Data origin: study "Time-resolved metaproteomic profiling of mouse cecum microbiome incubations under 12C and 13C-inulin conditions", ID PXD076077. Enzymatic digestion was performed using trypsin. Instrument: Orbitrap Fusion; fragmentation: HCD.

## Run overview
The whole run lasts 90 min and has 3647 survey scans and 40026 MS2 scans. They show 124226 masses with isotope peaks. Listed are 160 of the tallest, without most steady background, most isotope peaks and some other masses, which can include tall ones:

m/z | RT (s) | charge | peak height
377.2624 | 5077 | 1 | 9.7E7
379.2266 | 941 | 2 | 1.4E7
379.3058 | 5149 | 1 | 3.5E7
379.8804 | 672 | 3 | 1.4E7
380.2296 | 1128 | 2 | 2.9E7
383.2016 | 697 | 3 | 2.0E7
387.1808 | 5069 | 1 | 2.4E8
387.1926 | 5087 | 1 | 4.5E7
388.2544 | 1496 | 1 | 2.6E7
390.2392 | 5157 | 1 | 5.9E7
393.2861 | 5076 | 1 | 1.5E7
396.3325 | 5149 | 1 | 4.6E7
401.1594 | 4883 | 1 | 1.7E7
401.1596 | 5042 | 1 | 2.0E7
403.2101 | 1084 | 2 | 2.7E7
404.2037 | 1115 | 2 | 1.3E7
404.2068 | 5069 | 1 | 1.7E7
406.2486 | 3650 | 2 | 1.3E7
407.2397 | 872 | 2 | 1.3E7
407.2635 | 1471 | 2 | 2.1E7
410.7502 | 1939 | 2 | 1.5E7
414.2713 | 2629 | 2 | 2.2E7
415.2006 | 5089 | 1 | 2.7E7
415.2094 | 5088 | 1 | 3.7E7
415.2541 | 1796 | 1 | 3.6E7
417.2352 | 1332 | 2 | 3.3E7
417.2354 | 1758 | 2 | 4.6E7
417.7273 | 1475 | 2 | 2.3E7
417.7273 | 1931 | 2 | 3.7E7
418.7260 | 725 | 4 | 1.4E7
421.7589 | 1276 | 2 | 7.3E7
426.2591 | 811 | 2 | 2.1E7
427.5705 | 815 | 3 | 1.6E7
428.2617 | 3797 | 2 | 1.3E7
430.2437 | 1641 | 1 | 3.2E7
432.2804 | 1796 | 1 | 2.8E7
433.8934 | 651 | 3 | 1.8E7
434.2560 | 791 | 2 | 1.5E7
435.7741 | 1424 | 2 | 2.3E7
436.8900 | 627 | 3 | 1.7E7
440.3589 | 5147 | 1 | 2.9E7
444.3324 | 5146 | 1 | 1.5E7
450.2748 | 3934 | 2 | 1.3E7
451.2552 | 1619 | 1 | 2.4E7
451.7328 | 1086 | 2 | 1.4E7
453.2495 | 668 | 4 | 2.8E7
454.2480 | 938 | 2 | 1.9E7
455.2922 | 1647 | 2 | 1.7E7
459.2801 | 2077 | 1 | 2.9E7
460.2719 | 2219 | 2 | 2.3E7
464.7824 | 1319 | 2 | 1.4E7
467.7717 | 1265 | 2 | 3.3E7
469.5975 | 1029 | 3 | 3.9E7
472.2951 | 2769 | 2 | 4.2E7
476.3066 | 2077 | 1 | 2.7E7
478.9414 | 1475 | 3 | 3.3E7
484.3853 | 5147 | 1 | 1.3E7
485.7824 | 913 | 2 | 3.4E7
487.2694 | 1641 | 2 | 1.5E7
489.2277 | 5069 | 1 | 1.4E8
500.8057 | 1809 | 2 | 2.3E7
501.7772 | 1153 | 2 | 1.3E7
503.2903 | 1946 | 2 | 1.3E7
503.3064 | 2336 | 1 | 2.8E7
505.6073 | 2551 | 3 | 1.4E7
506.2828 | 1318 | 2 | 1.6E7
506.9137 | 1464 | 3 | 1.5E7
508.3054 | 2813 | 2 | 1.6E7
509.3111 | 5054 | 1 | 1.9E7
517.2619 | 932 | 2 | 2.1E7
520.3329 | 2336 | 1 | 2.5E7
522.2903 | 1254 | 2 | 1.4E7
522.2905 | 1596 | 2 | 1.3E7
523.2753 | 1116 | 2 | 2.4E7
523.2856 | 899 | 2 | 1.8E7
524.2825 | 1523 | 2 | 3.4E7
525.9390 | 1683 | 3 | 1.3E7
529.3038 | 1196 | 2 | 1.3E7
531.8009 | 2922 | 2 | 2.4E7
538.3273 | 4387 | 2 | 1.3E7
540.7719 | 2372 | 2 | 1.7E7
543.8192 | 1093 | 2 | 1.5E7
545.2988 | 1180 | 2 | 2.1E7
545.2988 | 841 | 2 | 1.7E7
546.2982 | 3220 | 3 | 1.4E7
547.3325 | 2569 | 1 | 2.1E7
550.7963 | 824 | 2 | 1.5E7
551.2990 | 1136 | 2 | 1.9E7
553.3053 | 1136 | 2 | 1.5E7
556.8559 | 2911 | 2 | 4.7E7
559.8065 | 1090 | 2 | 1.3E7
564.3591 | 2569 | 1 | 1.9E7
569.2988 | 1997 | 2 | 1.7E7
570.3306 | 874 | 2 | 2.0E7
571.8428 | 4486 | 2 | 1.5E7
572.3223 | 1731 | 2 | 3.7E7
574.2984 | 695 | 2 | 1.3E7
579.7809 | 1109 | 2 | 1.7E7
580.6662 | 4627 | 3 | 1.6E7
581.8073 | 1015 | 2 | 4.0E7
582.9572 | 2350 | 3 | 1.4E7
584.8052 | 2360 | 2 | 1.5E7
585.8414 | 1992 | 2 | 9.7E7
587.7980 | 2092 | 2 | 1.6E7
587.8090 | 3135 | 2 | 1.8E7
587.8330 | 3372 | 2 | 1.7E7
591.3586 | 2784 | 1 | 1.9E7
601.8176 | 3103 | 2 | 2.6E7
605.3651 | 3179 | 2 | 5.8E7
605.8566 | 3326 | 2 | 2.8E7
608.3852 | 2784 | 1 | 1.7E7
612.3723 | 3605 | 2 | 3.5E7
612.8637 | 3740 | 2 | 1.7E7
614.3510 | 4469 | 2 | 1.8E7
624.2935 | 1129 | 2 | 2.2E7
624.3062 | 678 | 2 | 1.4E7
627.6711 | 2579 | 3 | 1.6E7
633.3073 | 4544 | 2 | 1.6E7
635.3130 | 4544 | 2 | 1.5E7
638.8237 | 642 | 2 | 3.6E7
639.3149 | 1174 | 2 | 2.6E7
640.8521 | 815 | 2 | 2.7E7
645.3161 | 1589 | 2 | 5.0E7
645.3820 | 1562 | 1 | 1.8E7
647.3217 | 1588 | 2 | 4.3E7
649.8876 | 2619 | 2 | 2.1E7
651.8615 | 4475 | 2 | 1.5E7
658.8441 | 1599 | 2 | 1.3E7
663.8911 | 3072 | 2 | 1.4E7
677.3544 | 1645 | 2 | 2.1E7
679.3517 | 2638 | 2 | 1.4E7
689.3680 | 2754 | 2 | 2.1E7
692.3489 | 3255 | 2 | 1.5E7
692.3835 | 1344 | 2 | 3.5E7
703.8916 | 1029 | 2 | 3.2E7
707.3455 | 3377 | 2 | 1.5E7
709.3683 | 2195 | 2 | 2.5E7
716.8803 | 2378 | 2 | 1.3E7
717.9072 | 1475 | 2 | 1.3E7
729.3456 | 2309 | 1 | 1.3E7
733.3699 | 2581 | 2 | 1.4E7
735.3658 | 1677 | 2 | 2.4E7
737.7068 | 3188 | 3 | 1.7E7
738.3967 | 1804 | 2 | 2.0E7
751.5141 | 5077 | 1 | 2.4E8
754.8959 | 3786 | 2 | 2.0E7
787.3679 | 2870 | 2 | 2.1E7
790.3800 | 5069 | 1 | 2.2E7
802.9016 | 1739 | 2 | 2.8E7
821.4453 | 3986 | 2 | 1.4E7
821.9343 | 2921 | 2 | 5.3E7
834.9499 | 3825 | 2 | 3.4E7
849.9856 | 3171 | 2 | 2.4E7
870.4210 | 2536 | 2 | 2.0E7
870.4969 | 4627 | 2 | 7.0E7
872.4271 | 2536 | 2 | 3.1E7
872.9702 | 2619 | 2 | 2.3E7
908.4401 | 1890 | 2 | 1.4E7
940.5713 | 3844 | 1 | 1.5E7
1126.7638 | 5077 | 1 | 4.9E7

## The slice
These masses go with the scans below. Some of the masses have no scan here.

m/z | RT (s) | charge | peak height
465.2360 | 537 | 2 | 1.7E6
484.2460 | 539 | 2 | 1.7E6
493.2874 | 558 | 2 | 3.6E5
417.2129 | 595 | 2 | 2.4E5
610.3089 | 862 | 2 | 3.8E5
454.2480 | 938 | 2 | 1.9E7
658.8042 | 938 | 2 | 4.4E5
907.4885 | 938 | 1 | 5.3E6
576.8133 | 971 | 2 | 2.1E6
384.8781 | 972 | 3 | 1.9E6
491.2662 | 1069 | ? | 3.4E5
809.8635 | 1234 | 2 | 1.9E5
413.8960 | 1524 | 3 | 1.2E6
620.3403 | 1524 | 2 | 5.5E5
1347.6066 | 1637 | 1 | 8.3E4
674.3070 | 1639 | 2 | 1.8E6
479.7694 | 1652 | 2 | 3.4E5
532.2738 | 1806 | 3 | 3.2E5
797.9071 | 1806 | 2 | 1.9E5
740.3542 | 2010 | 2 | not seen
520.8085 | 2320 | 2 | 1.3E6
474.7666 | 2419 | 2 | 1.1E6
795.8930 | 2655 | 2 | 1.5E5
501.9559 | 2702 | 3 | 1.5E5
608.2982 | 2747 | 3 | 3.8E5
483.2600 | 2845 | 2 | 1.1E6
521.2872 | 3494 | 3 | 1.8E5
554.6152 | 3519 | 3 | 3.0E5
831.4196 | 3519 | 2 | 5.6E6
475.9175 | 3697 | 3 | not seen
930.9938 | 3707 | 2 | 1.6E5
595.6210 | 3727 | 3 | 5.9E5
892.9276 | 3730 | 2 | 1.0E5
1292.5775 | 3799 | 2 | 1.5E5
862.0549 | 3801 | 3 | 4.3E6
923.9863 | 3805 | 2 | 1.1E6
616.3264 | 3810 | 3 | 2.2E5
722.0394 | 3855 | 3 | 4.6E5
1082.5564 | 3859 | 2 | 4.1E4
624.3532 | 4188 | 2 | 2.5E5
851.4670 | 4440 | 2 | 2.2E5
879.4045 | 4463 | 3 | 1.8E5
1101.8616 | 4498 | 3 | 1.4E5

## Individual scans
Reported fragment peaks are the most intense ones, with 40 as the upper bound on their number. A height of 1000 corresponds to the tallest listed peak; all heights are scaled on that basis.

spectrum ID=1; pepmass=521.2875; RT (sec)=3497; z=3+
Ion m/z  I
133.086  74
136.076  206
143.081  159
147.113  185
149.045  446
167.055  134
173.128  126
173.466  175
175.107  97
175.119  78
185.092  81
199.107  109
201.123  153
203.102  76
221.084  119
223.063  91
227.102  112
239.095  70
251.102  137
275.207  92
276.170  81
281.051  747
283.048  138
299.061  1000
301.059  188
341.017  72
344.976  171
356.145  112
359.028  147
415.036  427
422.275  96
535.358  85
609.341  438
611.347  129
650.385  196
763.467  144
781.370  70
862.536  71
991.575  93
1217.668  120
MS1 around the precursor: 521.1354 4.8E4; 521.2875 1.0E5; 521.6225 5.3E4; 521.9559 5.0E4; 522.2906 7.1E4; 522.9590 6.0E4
Matches:
  AATTPEEVIDIFKK (confidence 0.99)
Ion assignments:
b2+ 143.081
y1+ 147.113
y2+ 275.207
PEE internal 356.145
y3+ 422.275
y4+ 535.358
y10++ 609.341
y5+ 650.385
y6+ 763.467
b8-H2O+ 781.370
y7+ 862.536
y8+ 991.575
y10+ 1217.668

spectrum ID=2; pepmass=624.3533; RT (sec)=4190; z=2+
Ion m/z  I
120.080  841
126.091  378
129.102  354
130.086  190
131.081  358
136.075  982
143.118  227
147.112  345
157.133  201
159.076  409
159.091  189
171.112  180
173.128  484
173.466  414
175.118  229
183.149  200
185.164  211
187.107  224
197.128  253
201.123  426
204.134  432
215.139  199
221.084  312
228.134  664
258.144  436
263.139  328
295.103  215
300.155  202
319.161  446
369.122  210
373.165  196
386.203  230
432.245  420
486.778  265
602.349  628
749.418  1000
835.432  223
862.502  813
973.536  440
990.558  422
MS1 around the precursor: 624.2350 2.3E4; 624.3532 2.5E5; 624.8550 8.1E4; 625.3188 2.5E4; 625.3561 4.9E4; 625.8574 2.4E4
Matches:
  SAVQLFGILDGK (confidence 0.99)
Ion assignments:
Imm-F 120.080
y1-H2O+ 129.102
y1-NH3+ 130.086
a2+ 131.081
AV-CO internal 143.118
y1+ 147.112
b2+ 159.076
AV internal 171.112
y2-NH3+ 187.107
y2+ 204.134
VQ internal 228.134
b3+ 258.144
y3+ 319.161
b4+ 386.203
y4+ 432.245
y9-H2O++ 486.778
y6+ 602.349
y7+ 749.418
y8+ 862.502
y9-NH3+ 973.536
y9+ 990.558

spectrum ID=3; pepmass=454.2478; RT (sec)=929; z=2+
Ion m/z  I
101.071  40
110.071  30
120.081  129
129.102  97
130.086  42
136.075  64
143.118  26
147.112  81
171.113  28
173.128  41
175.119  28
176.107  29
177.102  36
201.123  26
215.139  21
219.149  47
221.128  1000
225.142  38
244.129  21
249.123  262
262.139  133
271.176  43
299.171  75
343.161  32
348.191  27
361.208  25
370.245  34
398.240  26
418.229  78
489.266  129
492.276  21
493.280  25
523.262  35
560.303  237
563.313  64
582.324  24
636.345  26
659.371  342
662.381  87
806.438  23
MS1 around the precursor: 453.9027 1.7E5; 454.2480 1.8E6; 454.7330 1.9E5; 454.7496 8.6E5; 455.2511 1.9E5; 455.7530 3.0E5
Matches:
  TFVAAGVDK (confidence 0.99)
Ion assignments:
Imm-F 120.081
y1-H2O+ 129.102
y1-NH3+ 130.086
VA-CO internal 143.118
y1+ 147.112
VA internal 171.113
a2+ 221.128
y2-H2O+ 244.129
b2+ 249.123
y2+ 262.139
VAAG internal 299.171
AGVD internal 343.161
b3+ 348.191
y3+ 361.208
y4+ 418.229
y5+ 489.266
y6+ 560.303
y7+ 659.371
y8+ 806.438

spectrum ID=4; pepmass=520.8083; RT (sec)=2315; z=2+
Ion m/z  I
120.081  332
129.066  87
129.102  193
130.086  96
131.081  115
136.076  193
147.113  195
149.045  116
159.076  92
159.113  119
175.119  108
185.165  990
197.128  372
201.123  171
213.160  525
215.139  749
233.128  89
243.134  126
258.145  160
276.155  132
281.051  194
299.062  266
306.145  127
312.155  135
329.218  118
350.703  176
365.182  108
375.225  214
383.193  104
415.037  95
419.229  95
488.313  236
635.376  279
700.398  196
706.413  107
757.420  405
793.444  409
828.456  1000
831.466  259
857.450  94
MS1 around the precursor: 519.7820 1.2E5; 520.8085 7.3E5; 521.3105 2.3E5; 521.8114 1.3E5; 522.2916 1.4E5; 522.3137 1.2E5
Matches:
  VLAGPDILSR (confidence 0.98)
Ion assignments:
y1+ 175.119
a2+ 185.165
b2+ 213.160
y6++ 350.703
GPDI internal 383.193
y6+ 700.398
y7+ 757.420
y8+ 828.456

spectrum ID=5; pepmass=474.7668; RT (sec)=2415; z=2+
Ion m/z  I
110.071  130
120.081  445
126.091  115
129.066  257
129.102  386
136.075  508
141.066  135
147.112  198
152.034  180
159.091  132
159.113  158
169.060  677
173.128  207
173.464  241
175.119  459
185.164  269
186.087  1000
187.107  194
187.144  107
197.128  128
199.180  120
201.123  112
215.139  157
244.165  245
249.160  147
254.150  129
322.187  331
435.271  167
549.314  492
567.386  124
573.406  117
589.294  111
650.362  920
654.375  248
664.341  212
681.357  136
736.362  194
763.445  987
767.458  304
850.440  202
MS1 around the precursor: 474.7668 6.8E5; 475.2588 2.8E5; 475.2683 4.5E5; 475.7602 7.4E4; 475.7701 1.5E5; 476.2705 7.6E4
Matches:
  GQLTNLFR (confidence 0.95)
Ion assignments:
Imm-F 120.081
b2-NH3+ 169.060
y1+ 175.119
b2+ 186.087
LT-CO internal 187.144
LT-H2O internal 197.128
LT internal 215.139
y2+ 322.187
y3+ 435.271
y4+ 549.314
y5+ 650.362
y6+ 763.445

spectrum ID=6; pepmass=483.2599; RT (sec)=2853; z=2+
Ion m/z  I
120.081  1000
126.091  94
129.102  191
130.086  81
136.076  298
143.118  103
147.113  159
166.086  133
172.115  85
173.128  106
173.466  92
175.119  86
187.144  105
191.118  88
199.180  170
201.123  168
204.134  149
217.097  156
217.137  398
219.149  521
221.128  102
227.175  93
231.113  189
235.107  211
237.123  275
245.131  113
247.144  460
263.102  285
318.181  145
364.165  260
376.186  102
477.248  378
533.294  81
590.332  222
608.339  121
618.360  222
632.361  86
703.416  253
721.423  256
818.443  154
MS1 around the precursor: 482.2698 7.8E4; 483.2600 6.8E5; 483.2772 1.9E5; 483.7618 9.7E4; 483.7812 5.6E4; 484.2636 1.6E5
Matches:
  FDLILC[+57.0215]GK (confidence 0.98)
Ion assignments:
Imm-F 120.081
y1-H2O+ 129.102
y1-NH3+ 130.086
y1+ 147.113
y2+ 204.134
a2+ 235.107
b2+ 263.102
y3+ 364.165
b3+ 376.186
y4+ 477.248
y5+ 590.332
y6+ 703.416
y7+ 818.443

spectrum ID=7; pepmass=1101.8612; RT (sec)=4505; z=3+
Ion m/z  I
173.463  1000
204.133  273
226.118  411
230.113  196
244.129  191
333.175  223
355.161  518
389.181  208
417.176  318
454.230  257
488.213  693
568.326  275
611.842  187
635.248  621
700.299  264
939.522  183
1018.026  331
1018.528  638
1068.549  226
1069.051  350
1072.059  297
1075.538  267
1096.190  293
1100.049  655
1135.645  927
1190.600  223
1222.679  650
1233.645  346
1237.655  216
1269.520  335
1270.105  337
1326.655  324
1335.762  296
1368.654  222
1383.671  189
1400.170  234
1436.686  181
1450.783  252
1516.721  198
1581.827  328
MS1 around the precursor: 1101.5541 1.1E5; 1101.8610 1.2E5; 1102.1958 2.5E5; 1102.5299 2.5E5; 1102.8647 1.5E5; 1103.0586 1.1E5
Matches:
  QTGFAM[+15.9949]LC[+57.0215]ETNPQEVMDLSPVAHLATIEGK (confidence 0.90)
Ion assignments:
y2+ 204.133
PQ internal 226.118
b2+ 230.113
y3+ 333.175
PQE internal 355.161
b4-NH3+ 417.176
PQEV internal 454.230
b5-NH3+ 488.213
y11++ 568.326
y12++ 611.842
b6-NH3+ 635.248
PQEVMD internal 700.299
y9+ 939.522
y19++ 1018.026
y19++ 13C 1018.528
precursor-NH3+++ 1096.190
y11+ 1135.645
y12+ 1222.679
b11+ 1269.520
y23++ 1270.105
y24++ 1326.655
y13+ 1335.762
y25++ 1400.170
y14+ 1450.783
y15+ 1581.827

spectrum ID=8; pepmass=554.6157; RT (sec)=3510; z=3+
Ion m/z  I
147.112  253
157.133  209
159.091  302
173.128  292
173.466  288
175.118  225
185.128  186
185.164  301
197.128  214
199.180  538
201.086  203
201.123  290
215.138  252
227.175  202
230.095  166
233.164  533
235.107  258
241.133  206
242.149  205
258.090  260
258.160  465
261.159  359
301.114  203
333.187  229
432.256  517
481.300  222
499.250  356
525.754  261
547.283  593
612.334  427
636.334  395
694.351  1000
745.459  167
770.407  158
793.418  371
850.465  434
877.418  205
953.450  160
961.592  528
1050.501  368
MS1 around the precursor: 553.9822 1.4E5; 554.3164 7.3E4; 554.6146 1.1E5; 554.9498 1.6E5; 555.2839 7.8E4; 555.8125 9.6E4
Matches:
  IAGEQLPC[+57.0215]VFDVSAR (confidence 0.99)
Ion assignments:
a2+ 157.133
y1+ 175.118
b2+ 185.128
b3+ 242.149
y3+ 333.187
y4+ 432.256
b5+ 499.250
y9++ 525.754
y5+ 547.283
b6+ 612.334
y6+ 694.351
y7+ 793.418
y8+ 953.450
y9+ 1050.501

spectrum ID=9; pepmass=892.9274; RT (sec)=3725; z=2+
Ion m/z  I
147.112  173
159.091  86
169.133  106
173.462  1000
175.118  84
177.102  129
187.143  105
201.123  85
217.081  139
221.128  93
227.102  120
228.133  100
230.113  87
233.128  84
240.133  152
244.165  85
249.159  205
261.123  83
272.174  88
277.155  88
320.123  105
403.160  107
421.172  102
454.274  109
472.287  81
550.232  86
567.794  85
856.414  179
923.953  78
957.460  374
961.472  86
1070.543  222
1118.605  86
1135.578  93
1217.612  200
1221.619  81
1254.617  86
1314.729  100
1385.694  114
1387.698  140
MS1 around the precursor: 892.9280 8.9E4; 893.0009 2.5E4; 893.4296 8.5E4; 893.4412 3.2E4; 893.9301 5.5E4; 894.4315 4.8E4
Matches:
  GFDTFFLTGTDEHGLK (confidence 0.99)
Ion assignments:
y1+ 147.112
a2+ 177.102
b3+ 320.123
b4-H2O+ 403.160
b4+ 421.172
y4+ 454.274
b5-H2O+ 550.232
y8+ 856.414
y9+ 957.460
y10+ 1070.543
y11+ 1217.612

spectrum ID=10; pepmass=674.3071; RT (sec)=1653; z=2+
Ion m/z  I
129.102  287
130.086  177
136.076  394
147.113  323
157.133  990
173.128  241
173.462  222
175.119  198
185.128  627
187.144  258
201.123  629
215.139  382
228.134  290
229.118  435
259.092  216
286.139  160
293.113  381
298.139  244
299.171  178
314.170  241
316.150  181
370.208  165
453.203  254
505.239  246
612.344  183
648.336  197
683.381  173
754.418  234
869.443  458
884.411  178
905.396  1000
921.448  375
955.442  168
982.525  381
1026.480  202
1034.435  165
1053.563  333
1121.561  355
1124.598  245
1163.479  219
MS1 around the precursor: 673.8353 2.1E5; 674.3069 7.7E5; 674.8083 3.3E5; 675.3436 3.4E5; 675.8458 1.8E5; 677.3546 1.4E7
Matches:
  ALEDPTSEWGDK (confidence 0.90)
Ion assignments:
y1-H2O+ 129.102
y1-NH3+ 130.086
y1+ 147.113
a2+ 157.133
b2+ 185.128
PTS internal 286.139
b3+ 314.170
y4+ 505.239
y9+ 1034.435
y10+ 1163.479

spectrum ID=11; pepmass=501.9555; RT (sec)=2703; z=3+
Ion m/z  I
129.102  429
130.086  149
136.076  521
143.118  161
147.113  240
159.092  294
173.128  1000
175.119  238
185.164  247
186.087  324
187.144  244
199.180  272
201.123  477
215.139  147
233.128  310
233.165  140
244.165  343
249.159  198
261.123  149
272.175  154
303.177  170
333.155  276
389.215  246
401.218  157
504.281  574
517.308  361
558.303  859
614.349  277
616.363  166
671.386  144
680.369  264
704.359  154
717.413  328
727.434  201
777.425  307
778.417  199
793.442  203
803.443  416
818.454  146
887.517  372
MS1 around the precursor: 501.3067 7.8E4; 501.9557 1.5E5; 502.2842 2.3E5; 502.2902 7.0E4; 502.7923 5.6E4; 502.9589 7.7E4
Matches:
  KVTGIDIPYTIGAR (confidence 0.90)
Ion assignments:
Imm-Y 136.076
y1+ 175.119
y3+ 303.177
y7++ 389.215
y5+ 517.308
b6+ 614.349
y6+ 680.369
b7+ 727.434
y7+ 777.425

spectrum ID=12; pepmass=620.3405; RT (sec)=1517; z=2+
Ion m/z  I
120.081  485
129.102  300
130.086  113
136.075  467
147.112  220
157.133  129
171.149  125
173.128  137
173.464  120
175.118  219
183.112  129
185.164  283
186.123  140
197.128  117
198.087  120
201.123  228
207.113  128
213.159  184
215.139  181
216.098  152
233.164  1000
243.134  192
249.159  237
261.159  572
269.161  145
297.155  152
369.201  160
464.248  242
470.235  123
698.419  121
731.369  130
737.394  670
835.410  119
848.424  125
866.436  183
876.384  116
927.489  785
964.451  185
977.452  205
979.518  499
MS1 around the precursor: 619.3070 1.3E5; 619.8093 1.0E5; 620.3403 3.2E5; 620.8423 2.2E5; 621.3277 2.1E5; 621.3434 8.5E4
Matches:
  FIIEPAVHGEK (confidence 0.99)
Ion assignments:
Imm-F 120.081
y1-H2O+ 129.102
y1-NH3+ 130.086
y1+ 147.112
IE-CO internal 215.139
a2+ 233.164
IE internal 243.134
b2+ 261.159
y7++ 369.201
y4+ 470.235
y7+ 737.394
y8-H2O+ 848.424
y8+ 866.436
y9+ 979.518

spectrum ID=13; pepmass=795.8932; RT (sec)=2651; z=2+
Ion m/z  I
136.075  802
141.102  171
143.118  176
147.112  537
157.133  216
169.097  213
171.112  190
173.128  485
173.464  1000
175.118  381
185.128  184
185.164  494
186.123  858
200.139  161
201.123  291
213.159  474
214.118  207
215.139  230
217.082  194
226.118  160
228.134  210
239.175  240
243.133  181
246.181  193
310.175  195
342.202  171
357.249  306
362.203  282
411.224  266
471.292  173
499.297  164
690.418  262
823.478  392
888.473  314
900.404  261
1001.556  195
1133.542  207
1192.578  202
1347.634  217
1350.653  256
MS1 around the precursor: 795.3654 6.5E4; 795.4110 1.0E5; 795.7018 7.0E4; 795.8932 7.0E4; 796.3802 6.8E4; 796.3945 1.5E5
Matches:
  SLDNC[+57.0215]IELNGIGASK (confidence 0.90)
Ion assignments:
y1+ 147.112
a2+ 173.128
b2+ 201.123
y4+ 362.203
y9+ 888.473
y10+ 1001.556

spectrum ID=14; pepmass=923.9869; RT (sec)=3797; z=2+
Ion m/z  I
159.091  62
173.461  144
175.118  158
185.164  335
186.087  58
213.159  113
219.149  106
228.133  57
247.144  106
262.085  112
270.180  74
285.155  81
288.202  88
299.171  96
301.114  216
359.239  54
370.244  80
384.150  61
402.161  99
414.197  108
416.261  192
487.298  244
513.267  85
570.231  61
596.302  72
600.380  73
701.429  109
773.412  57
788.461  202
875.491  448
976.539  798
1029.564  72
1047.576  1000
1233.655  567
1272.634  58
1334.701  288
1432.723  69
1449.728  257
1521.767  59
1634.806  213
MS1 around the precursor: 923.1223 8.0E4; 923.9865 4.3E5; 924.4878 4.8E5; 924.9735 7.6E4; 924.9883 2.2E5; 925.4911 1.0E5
Matches:
  VLGGADTWATSSTIAGALR (confidence 0.99)
Ion assignments:
Imm-W 159.091
y1+ 175.118
a2+ 185.164
GGA internal 186.087
b2+ 213.159
LGG internal 228.133
b3+ 270.180
y2+ 288.202
LGGA internal 299.171
GGAD internal 301.114
y3+ 359.239
y4+ 416.261
y5+ 487.298
b6+ 513.267
b7-H2O+ 596.302
y6+ 600.380
y7+ 701.429
y8+ 788.461
y9+ 875.491
y10+ 976.539
y11-H2O+ 1029.564
y11+ 1047.576
y12+ 1233.655
y13+ 1334.701
y14+ 1449.728
y17+ 1634.806

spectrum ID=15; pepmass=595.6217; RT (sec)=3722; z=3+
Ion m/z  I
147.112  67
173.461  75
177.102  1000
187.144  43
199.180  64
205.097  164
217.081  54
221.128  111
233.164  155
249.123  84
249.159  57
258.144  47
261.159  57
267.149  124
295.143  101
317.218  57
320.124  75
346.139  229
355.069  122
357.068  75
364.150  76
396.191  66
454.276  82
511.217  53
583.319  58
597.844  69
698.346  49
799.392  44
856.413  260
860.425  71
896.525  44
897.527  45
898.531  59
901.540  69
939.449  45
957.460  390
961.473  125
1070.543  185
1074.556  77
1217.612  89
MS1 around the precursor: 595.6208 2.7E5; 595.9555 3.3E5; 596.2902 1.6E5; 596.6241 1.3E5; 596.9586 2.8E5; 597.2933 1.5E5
The same neutral mass as scan 9, in a different charge state and at about the same time. Shared peaks include that scan's b3+, y1+, y4+, y8+, y9+, y10+ and y11+.
Matches:
  GFDTFFLTGTDEHGLK (confidence 0.99)
Ion assignments:
y1+ 147.112
a2+ 177.102
b2+ 205.097
DT internal 217.081
TF-CO internal 221.128
FL-CO internal 233.164
TF internal 249.123
FL internal 261.159
FF-CO internal 267.149
FF internal 295.143
y3+ 317.218
b3+ 320.124
FDT-H2O internal 346.139
FDT internal 364.150
TFF internal 396.191
y4+ 454.276
FDTF internal 511.217
y5+ 583.319
y6+ 698.346
y7+ 799.392
y8+ 856.413
y9-H2O+ 939.449
y9+ 957.460
y10+ 1070.543
y11+ 1217.612

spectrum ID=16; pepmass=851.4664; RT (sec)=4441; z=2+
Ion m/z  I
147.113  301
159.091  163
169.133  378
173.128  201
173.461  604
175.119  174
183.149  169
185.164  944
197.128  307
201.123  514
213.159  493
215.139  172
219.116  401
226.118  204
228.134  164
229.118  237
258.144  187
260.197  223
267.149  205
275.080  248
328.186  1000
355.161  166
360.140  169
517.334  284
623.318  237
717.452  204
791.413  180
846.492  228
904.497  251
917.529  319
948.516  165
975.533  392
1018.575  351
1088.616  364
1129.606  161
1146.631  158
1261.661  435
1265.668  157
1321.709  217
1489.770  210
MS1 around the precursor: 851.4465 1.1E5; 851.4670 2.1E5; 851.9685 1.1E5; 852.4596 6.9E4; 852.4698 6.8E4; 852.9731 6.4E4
Matches:
  IVDIDQTAESISAVLK (confidence 0.99)
Ion assignments:
y1+ 147.113
SI-CO internal 173.128
a2+ 185.164
SI internal 201.123
b2+ 213.159
DI internal 229.118
SAV internal 258.144
y2+ 260.197
b3+ 328.186
y5+ 517.334
y7+ 717.452
y8+ 846.492
y9+ 917.529
y10+ 1018.575
y11-NH3+ 1129.606
y11+ 1146.631
y12+ 1261.661
y14+ 1489.770

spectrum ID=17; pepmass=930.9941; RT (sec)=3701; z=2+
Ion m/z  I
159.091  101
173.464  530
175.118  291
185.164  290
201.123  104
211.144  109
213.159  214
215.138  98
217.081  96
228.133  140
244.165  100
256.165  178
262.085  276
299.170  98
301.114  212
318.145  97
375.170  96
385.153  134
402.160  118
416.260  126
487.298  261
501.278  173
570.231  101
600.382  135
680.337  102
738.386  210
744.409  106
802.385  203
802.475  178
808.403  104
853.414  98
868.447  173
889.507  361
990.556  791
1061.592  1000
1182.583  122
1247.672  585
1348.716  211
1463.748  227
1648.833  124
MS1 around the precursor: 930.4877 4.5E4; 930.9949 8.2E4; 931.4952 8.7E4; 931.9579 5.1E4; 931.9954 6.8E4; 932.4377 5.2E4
Matches: no peptide assigned

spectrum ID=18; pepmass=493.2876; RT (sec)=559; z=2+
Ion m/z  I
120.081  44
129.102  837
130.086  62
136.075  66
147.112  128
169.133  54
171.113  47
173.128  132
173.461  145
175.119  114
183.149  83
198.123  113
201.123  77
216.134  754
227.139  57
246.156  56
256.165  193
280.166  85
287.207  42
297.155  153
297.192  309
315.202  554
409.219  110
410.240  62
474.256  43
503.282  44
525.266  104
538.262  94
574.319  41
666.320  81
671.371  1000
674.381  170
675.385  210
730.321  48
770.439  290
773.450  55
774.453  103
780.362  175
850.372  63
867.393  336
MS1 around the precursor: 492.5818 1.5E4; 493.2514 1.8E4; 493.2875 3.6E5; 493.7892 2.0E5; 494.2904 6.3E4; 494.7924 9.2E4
Matches:
  SKVPAQLDK (confidence 0.99)
Ion assignments:
y1-H2O+ 129.102
y1-NH3+ 130.086
y1+ 147.112
b2-H2O+ 198.123
b2+ 216.134
a3+ 287.207
PAQ internal 297.155
b3-H2O+ 297.192
b3+ 315.202
PAQL internal 410.240
y4+ 503.282
PAQLD internal 525.266
y5+ 574.319
y6+ 671.371
y7+ 770.439

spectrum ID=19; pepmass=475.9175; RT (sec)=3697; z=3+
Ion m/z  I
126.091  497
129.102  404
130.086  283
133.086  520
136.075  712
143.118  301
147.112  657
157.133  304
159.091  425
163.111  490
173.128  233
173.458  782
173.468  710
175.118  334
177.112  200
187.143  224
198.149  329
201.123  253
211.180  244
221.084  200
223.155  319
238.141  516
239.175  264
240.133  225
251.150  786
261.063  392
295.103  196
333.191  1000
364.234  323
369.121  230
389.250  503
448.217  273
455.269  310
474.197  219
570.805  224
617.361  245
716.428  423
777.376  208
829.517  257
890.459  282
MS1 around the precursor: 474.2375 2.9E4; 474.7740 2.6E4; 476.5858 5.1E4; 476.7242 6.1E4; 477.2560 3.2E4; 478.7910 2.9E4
Matches:
  DGLLHISEIDWK (confidence 0.99)
Ion assignments:
y1-H2O+ 129.102
y1-NH3+ 130.086
y1+ 147.112
Imm-W 159.091
y2+ 333.191
LLH internal 364.234
y3+ 448.217
y9++ 570.805
y6+ 777.376
y7+ 890.459

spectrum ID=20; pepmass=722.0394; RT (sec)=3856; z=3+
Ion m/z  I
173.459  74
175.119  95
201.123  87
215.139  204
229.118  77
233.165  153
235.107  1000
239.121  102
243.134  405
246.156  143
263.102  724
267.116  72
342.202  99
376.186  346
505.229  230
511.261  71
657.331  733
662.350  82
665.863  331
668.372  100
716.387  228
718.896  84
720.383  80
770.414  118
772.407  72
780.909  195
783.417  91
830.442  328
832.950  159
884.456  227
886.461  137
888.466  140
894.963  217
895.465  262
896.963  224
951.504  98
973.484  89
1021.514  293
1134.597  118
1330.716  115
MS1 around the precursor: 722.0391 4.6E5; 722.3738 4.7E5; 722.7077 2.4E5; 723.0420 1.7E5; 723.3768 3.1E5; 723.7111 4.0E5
Matches:
  DFLEVETPVLHNIPGGAEAR (confidence 0.99)
Ion assignments:
y1+ 175.119
EV-CO internal 201.123
LE-CO internal 215.139
EV internal 229.118
a2+ 235.107
LE internal 243.134
y2+ 246.156
b2+ 263.102
LEV internal 342.202
b3+ 376.186
b4+ 505.229
y10++ 511.261
y7+ 657.331
y13++ 665.863
y14++ 716.387
y8+ 770.414
y15++ 780.909
y16++ 830.442
y9+ 884.456
b17-H2O++ 886.461
y17++ 894.963
b17++ 895.465
y18++ 951.504
y10+ 1021.514
y11+ 1134.597
y13+ 1330.716

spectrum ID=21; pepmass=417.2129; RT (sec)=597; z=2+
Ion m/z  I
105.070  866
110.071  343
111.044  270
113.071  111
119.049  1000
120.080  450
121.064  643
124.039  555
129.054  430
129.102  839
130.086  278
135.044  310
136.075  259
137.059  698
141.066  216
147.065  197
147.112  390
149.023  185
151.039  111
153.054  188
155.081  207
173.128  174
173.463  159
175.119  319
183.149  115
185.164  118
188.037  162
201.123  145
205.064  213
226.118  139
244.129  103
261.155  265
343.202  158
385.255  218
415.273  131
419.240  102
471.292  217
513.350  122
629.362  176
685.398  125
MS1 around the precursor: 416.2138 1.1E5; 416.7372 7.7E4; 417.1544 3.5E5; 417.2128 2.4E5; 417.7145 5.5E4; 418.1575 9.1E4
Matches:
  GM[+15.9949]ASPINK (confidence 0.90)
Ion assignments:
y1-H2O+ 129.102
y1-NH3+ 130.086
b2-CH4SO+ 141.066
y1+ 147.112
b2+ 205.064
y2-NH3+ 244.129
y2+ 261.155
y4+ 471.292
y6+ 629.362

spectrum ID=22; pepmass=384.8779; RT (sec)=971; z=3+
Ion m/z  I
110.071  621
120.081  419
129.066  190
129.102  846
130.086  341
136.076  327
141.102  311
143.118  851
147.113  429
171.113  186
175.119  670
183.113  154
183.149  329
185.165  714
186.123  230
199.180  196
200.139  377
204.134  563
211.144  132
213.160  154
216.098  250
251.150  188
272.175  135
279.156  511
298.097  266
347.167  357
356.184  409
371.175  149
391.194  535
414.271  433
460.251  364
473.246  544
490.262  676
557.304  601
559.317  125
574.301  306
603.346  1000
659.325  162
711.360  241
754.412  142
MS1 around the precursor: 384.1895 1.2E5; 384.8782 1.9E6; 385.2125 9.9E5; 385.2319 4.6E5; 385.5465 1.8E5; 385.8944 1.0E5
Matches:
  TNIIHC[+57.0215]PIGK (confidence 0.99)
Ion assignments:
Imm-H 110.071
y1-H2O+ 129.102
y1-NH3+ 130.086
y1+ 147.113
y2-H2O+ 186.123
y2+ 204.134
b2+ 216.098
y6++ 356.184
C[+57.0215]PI internal 371.175
y4+ 414.271
y5+ 574.301
y6+ 711.360

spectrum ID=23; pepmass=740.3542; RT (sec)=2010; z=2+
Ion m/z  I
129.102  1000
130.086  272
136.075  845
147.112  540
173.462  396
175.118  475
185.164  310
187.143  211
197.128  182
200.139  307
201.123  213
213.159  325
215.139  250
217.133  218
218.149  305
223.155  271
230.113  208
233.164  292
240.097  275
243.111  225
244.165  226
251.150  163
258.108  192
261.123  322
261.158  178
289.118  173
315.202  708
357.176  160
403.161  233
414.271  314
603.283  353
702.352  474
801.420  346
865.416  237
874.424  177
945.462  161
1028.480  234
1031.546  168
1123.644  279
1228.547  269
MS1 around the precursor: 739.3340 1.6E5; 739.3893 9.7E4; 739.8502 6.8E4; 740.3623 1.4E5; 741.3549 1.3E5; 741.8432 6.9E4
Matches: none found

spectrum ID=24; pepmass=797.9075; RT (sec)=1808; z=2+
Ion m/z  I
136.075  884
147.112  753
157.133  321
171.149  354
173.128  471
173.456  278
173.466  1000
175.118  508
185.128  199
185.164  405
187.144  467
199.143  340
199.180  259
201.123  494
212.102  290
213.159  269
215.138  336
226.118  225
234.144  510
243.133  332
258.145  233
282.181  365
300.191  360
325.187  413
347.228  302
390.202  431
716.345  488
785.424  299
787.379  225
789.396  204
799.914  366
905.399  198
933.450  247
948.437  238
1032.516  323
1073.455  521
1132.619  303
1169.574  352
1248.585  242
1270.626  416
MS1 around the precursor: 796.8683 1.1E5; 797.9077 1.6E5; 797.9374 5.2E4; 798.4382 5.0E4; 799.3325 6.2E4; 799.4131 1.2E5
Matches:
  NPLTHVDENVELSK (confidence 0.99)
Ion assignments:
y1+ 147.112
b2+ 212.102
y2+ 234.144
b3+ 325.187
y3+ 347.228
b13-NH3++ 716.345
precursor-NH3++ 789.396
y8+ 933.450
y9+ 1032.516
y10+ 1169.574
b11+ 1248.585
y11+ 1270.626

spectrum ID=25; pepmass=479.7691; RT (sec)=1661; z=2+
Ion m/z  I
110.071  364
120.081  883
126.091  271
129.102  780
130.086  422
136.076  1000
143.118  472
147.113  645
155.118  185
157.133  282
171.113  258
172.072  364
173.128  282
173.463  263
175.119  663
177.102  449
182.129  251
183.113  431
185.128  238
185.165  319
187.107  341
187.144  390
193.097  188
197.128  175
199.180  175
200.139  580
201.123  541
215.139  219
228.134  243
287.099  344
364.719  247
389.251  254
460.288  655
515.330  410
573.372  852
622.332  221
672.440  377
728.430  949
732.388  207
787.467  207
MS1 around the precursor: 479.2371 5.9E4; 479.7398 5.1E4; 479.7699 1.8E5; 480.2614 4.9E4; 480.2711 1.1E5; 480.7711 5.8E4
Matches:
  NGDVLALTR (confidence 0.99)
Ion assignments:
b2+ 172.072
y1+ 175.119
b3+ 287.099
y3+ 389.251
y4+ 460.288
y5+ 573.372
y6+ 672.440
y7+ 787.467

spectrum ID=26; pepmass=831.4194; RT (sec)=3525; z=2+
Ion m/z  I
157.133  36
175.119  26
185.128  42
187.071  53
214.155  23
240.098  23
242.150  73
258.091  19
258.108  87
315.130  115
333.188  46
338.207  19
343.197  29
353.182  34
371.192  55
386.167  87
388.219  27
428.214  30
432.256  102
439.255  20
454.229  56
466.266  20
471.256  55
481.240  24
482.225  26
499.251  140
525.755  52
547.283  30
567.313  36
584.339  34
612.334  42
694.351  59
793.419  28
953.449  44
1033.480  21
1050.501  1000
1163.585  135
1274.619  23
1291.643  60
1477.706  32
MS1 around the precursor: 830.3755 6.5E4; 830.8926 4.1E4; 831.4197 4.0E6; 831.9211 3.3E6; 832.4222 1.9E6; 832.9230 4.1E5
Same neutral mass as scan 8, in a different charge state and at about the same time. Recurring here: scan 8's y3+, y4+, y5+, y6+, y7+, y8+, y9+ and y9++.
Matches:
  IAGEQLPC[+57.0215]VFDVSAR (confidence 0.99)
Ion assignments:
a2+ 157.133
y1+ 175.119
b2+ 185.128
GE internal 187.071
a3+ 214.155
EQ-H2O internal 240.098
b3+ 242.150
PC[+57.0215] internal 258.091
EQ internal 258.108
GEQ internal 315.130
y3+ 333.188
a4+ 343.197
b4-H2O+ 353.182
b4+ 371.192
AGEQ internal 386.167
GEQL internal 428.214
y4+ 432.256
a5+ 471.256
b5-H2O+ 481.240
b5-NH3+ 482.225
b5+ 499.251
y9++ 525.755
y5+ 547.283
a6+ 584.339
b6+ 612.334
y6+ 694.351
y7+ 793.419
y8+ 953.449
y9-NH3+ 1033.480
y9+ 1050.501
y10+ 1163.585
y11-NH3+ 1274.619
y11+ 1291.643
y13+ 1477.706

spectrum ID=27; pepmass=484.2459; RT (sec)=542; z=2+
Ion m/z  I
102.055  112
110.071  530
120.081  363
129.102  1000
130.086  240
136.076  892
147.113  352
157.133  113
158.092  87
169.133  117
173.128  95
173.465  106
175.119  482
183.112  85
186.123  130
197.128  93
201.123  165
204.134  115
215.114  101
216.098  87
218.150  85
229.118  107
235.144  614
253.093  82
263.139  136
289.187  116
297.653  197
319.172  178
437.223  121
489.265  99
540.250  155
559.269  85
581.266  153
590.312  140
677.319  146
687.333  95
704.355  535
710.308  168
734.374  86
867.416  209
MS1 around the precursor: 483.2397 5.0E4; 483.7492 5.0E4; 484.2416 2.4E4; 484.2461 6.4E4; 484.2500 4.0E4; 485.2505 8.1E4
Matches:
  VYNTAEAAK via the M+1 peak (confidence 0.90)
Ion assignments:
Imm-E 102.055
y1-H2O+ 129.102
y1-NH3+ 130.086
Imm-Y 136.076
y1+ 147.113
y2-NH3+ 201.123
NT internal 216.098
y2+ 218.150
a2+ 235.144
b2+ 263.139
y3+ 289.187
y5+ 489.265
y6+ 590.312
y7-NH3+ 687.333
y7+ 704.355
y8+ 867.416

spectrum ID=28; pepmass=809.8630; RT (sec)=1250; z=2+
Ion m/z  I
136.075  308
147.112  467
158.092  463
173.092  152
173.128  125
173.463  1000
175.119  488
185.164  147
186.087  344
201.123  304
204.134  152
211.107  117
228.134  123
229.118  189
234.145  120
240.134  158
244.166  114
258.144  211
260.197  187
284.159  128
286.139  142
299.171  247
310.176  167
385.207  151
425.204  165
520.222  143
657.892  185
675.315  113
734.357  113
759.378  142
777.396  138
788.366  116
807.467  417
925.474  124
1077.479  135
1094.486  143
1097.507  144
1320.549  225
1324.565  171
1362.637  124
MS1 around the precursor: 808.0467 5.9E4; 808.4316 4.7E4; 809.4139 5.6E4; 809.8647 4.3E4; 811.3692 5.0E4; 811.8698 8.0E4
Matches:
  NAIDQDNNLTDEEK (confidence 0.90)
Ion assignments:
y1+ 147.112
a2+ 158.092
b2+ 186.087
y2-H2O+ 258.144
b3+ 299.171
y4+ 520.222
y6+ 734.357
y9+ 1077.479
y11+ 1320.549

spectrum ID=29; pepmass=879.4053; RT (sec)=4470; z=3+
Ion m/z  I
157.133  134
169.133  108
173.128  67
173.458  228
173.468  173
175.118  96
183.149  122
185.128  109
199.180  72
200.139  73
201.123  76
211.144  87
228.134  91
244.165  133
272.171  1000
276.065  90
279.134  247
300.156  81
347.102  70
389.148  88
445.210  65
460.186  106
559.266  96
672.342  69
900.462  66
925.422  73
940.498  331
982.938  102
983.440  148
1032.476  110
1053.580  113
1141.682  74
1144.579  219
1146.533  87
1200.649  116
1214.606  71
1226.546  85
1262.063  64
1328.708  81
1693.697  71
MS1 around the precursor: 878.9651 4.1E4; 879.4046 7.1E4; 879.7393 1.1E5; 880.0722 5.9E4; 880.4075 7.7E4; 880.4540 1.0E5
Matches:
  IAC[+57.0215]DLVDEGMRTEEEAVAM[+15.9949]IDPR (confidence 0.65)
  IAC[+57.0215]DLVDEGM[+15.9949]RTEEEAVAMIDPR (confidence 0.25)
Too few site-determining ions to place the modification firmly.
Ion assignments (best match):
a2+ 157.133
y1+ 175.118
b2+ 185.128
y2+ 272.171
EAV internal 300.156
AC[+57.0215]D internal 347.102
C[+57.0215]DL internal 389.148
b4+ 460.186
b6+ 672.342
y16++ 925.422
y17++ 982.938
y17++ 13C 983.440
y18++ 1032.476
y10+ 1146.533
y21++ 1226.546
y22++ 1262.063

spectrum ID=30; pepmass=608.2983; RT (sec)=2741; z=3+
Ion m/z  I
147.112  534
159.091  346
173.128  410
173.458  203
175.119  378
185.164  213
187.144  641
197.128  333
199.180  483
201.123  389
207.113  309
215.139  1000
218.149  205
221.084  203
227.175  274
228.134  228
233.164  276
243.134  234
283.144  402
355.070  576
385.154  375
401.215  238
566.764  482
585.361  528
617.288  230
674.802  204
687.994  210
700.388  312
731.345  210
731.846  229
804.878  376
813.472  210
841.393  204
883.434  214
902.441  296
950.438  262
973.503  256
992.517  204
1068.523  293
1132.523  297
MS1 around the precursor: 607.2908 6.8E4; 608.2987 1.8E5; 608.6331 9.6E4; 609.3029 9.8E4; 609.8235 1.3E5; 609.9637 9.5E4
Matches:
  ITFLDTPGHEAFTAM[+15.9949]R (confidence 0.70)
  LTFLDTPGHEAFTAM[+15.9949]R (confidence 0.20)
The I/L forms fit the peaks equally well.
Ion assignments (best match):
y1+ 175.119
a2+ 187.144
b2-H2O+ 197.128
b2+ 215.139
y10++ 566.764
y11++ 617.288
y12++ 674.802
y13++ 731.345
y13++ 13C 731.846
y14++ 804.878
y7+ 841.393
y10-CH4SO+ 1068.523
y10+ 1132.523

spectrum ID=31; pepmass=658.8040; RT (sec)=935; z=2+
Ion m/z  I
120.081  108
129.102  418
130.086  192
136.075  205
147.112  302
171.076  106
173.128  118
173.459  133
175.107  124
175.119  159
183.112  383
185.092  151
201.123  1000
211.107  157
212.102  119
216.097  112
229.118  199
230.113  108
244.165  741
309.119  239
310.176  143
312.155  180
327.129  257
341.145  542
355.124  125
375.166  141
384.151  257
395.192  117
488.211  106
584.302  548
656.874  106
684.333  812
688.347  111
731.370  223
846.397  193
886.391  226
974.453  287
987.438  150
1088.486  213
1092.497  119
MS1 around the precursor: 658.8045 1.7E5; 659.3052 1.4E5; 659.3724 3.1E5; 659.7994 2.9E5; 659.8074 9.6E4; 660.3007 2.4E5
Matches:
  EVTTSDPNYYK (confidence 0.99)
Ion assignments:
y1-H2O+ 129.102
y1-NH3+ 130.086
Imm-Y 136.075
y1+ 147.112
a2+ 201.123
b2-H2O+ 211.107
b2+ 229.118
y2+ 310.176
b3-H2O+ 312.155
DPN internal 327.129
PNY internal 375.166
y5+ 684.333
y7+ 886.391
y8+ 987.438
y9+ 1088.486

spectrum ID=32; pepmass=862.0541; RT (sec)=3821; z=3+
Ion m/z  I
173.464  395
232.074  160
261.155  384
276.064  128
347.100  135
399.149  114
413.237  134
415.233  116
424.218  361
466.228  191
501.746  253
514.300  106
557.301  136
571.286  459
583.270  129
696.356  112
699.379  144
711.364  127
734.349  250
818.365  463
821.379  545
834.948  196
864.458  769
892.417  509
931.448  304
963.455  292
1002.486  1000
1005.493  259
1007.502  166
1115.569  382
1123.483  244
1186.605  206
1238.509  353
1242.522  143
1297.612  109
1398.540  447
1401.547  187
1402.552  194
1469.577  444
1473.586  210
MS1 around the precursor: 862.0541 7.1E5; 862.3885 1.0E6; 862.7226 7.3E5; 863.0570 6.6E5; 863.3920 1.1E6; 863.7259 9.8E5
Matches:
  AGYKPGEDIAIAC[+57.0215]DC[+57.0215]AASYFYNK (confidence 0.99)
Ion assignments:
AC[+57.0215] internal 232.074
y2+ 261.155
C[+57.0215]D internal 276.064
AC[+57.0215]D internal 347.100
PGED internal 399.149
DIAI internal 413.237
y3+ 424.218
b9++ 466.228
b10++ 501.746
y4+ 571.286
PGEDIA internal 583.270
y5+ 734.349
b8+ 818.365
y6+ 821.379
y7+ 892.417
b9+ 931.448
y8+ 963.455
b10+ 1002.486
b11+ 1115.569
y9+ 1123.483
b12+ 1186.605
y10+ 1238.509
y11+ 1398.540
y12+ 1469.577

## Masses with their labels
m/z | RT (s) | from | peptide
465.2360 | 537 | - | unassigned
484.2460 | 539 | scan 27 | VYNTAEAAK via the M+1 peak
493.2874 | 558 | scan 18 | SKVPAQLDK
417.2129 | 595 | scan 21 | GM[+15.9949]ASPINK
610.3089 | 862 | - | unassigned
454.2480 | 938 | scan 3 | TFVAAGVDK
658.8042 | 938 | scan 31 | EVTTSDPNYYK
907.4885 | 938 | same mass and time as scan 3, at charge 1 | TFVAAGVDK
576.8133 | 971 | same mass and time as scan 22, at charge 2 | TNIIHC[+57.0215]PIGK
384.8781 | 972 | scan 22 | TNIIHC[+57.0215]PIGK
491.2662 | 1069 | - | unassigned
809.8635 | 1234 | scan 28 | NAIDQDNNLTDEEK
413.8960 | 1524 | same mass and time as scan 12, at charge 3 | FIIEPAVHGEK
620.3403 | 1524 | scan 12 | FIIEPAVHGEK
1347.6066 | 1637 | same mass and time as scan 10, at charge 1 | ALEDPTSEWGDK
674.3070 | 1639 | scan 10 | ALEDPTSEWGDK
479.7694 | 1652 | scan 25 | NGDVLALTR
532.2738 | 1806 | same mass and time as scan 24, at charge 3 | NPLTHVDENVELSK
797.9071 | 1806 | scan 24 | NPLTHVDENVELSK
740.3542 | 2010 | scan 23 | unassigned
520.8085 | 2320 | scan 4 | VLAGPDILSR
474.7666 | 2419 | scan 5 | GQLTNLFR
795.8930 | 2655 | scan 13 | SLDNC[+57.0215]IELNGIGASK
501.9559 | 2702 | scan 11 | KVTGIDIPYTIGAR
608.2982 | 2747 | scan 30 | ITFLDTPGHEAFTAM[+15.9949]R (I or L uncertain)
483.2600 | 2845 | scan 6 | FDLILC[+57.0215]GK
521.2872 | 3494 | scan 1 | AATTPEEVIDIFKK
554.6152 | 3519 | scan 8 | IAGEQLPC[+57.0215]VFDVSAR
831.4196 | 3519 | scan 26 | IAGEQLPC[+57.0215]VFDVSAR
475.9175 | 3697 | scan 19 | DGLLHISEIDWK
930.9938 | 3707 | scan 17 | unassigned
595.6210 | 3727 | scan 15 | GFDTFFLTGTDEHGLK
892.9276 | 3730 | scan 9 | GFDTFFLTGTDEHGLK
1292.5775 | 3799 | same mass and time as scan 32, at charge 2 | AGYKPGEDIAIAC[+57.0215]DC[+57.0215]AASYFYNK
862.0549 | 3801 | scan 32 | AGYKPGEDIAIAC[+57.0215]DC[+57.0215]AASYFYNK
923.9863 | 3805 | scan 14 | VLGGADTWATSSTIAGALR
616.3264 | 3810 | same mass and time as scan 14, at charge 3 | VLGGADTWATSSTIAGALR
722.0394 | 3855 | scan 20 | DFLEVETPVLHNIPGGAEAR
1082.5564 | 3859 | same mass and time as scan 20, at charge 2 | DFLEVETPVLHNIPGGAEAR
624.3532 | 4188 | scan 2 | SAVQLFGILDGK
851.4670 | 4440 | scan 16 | IVDIDQTAESISAVLK
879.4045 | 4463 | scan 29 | IAC[+57.0215]DLVDEGMRTEEEAVAM[+15.9949]IDPR (site uncertain)
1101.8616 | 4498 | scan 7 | QTGFAM[+15.9949]LC[+57.0215]ETNPQEVMDLSPVAHLATIEGK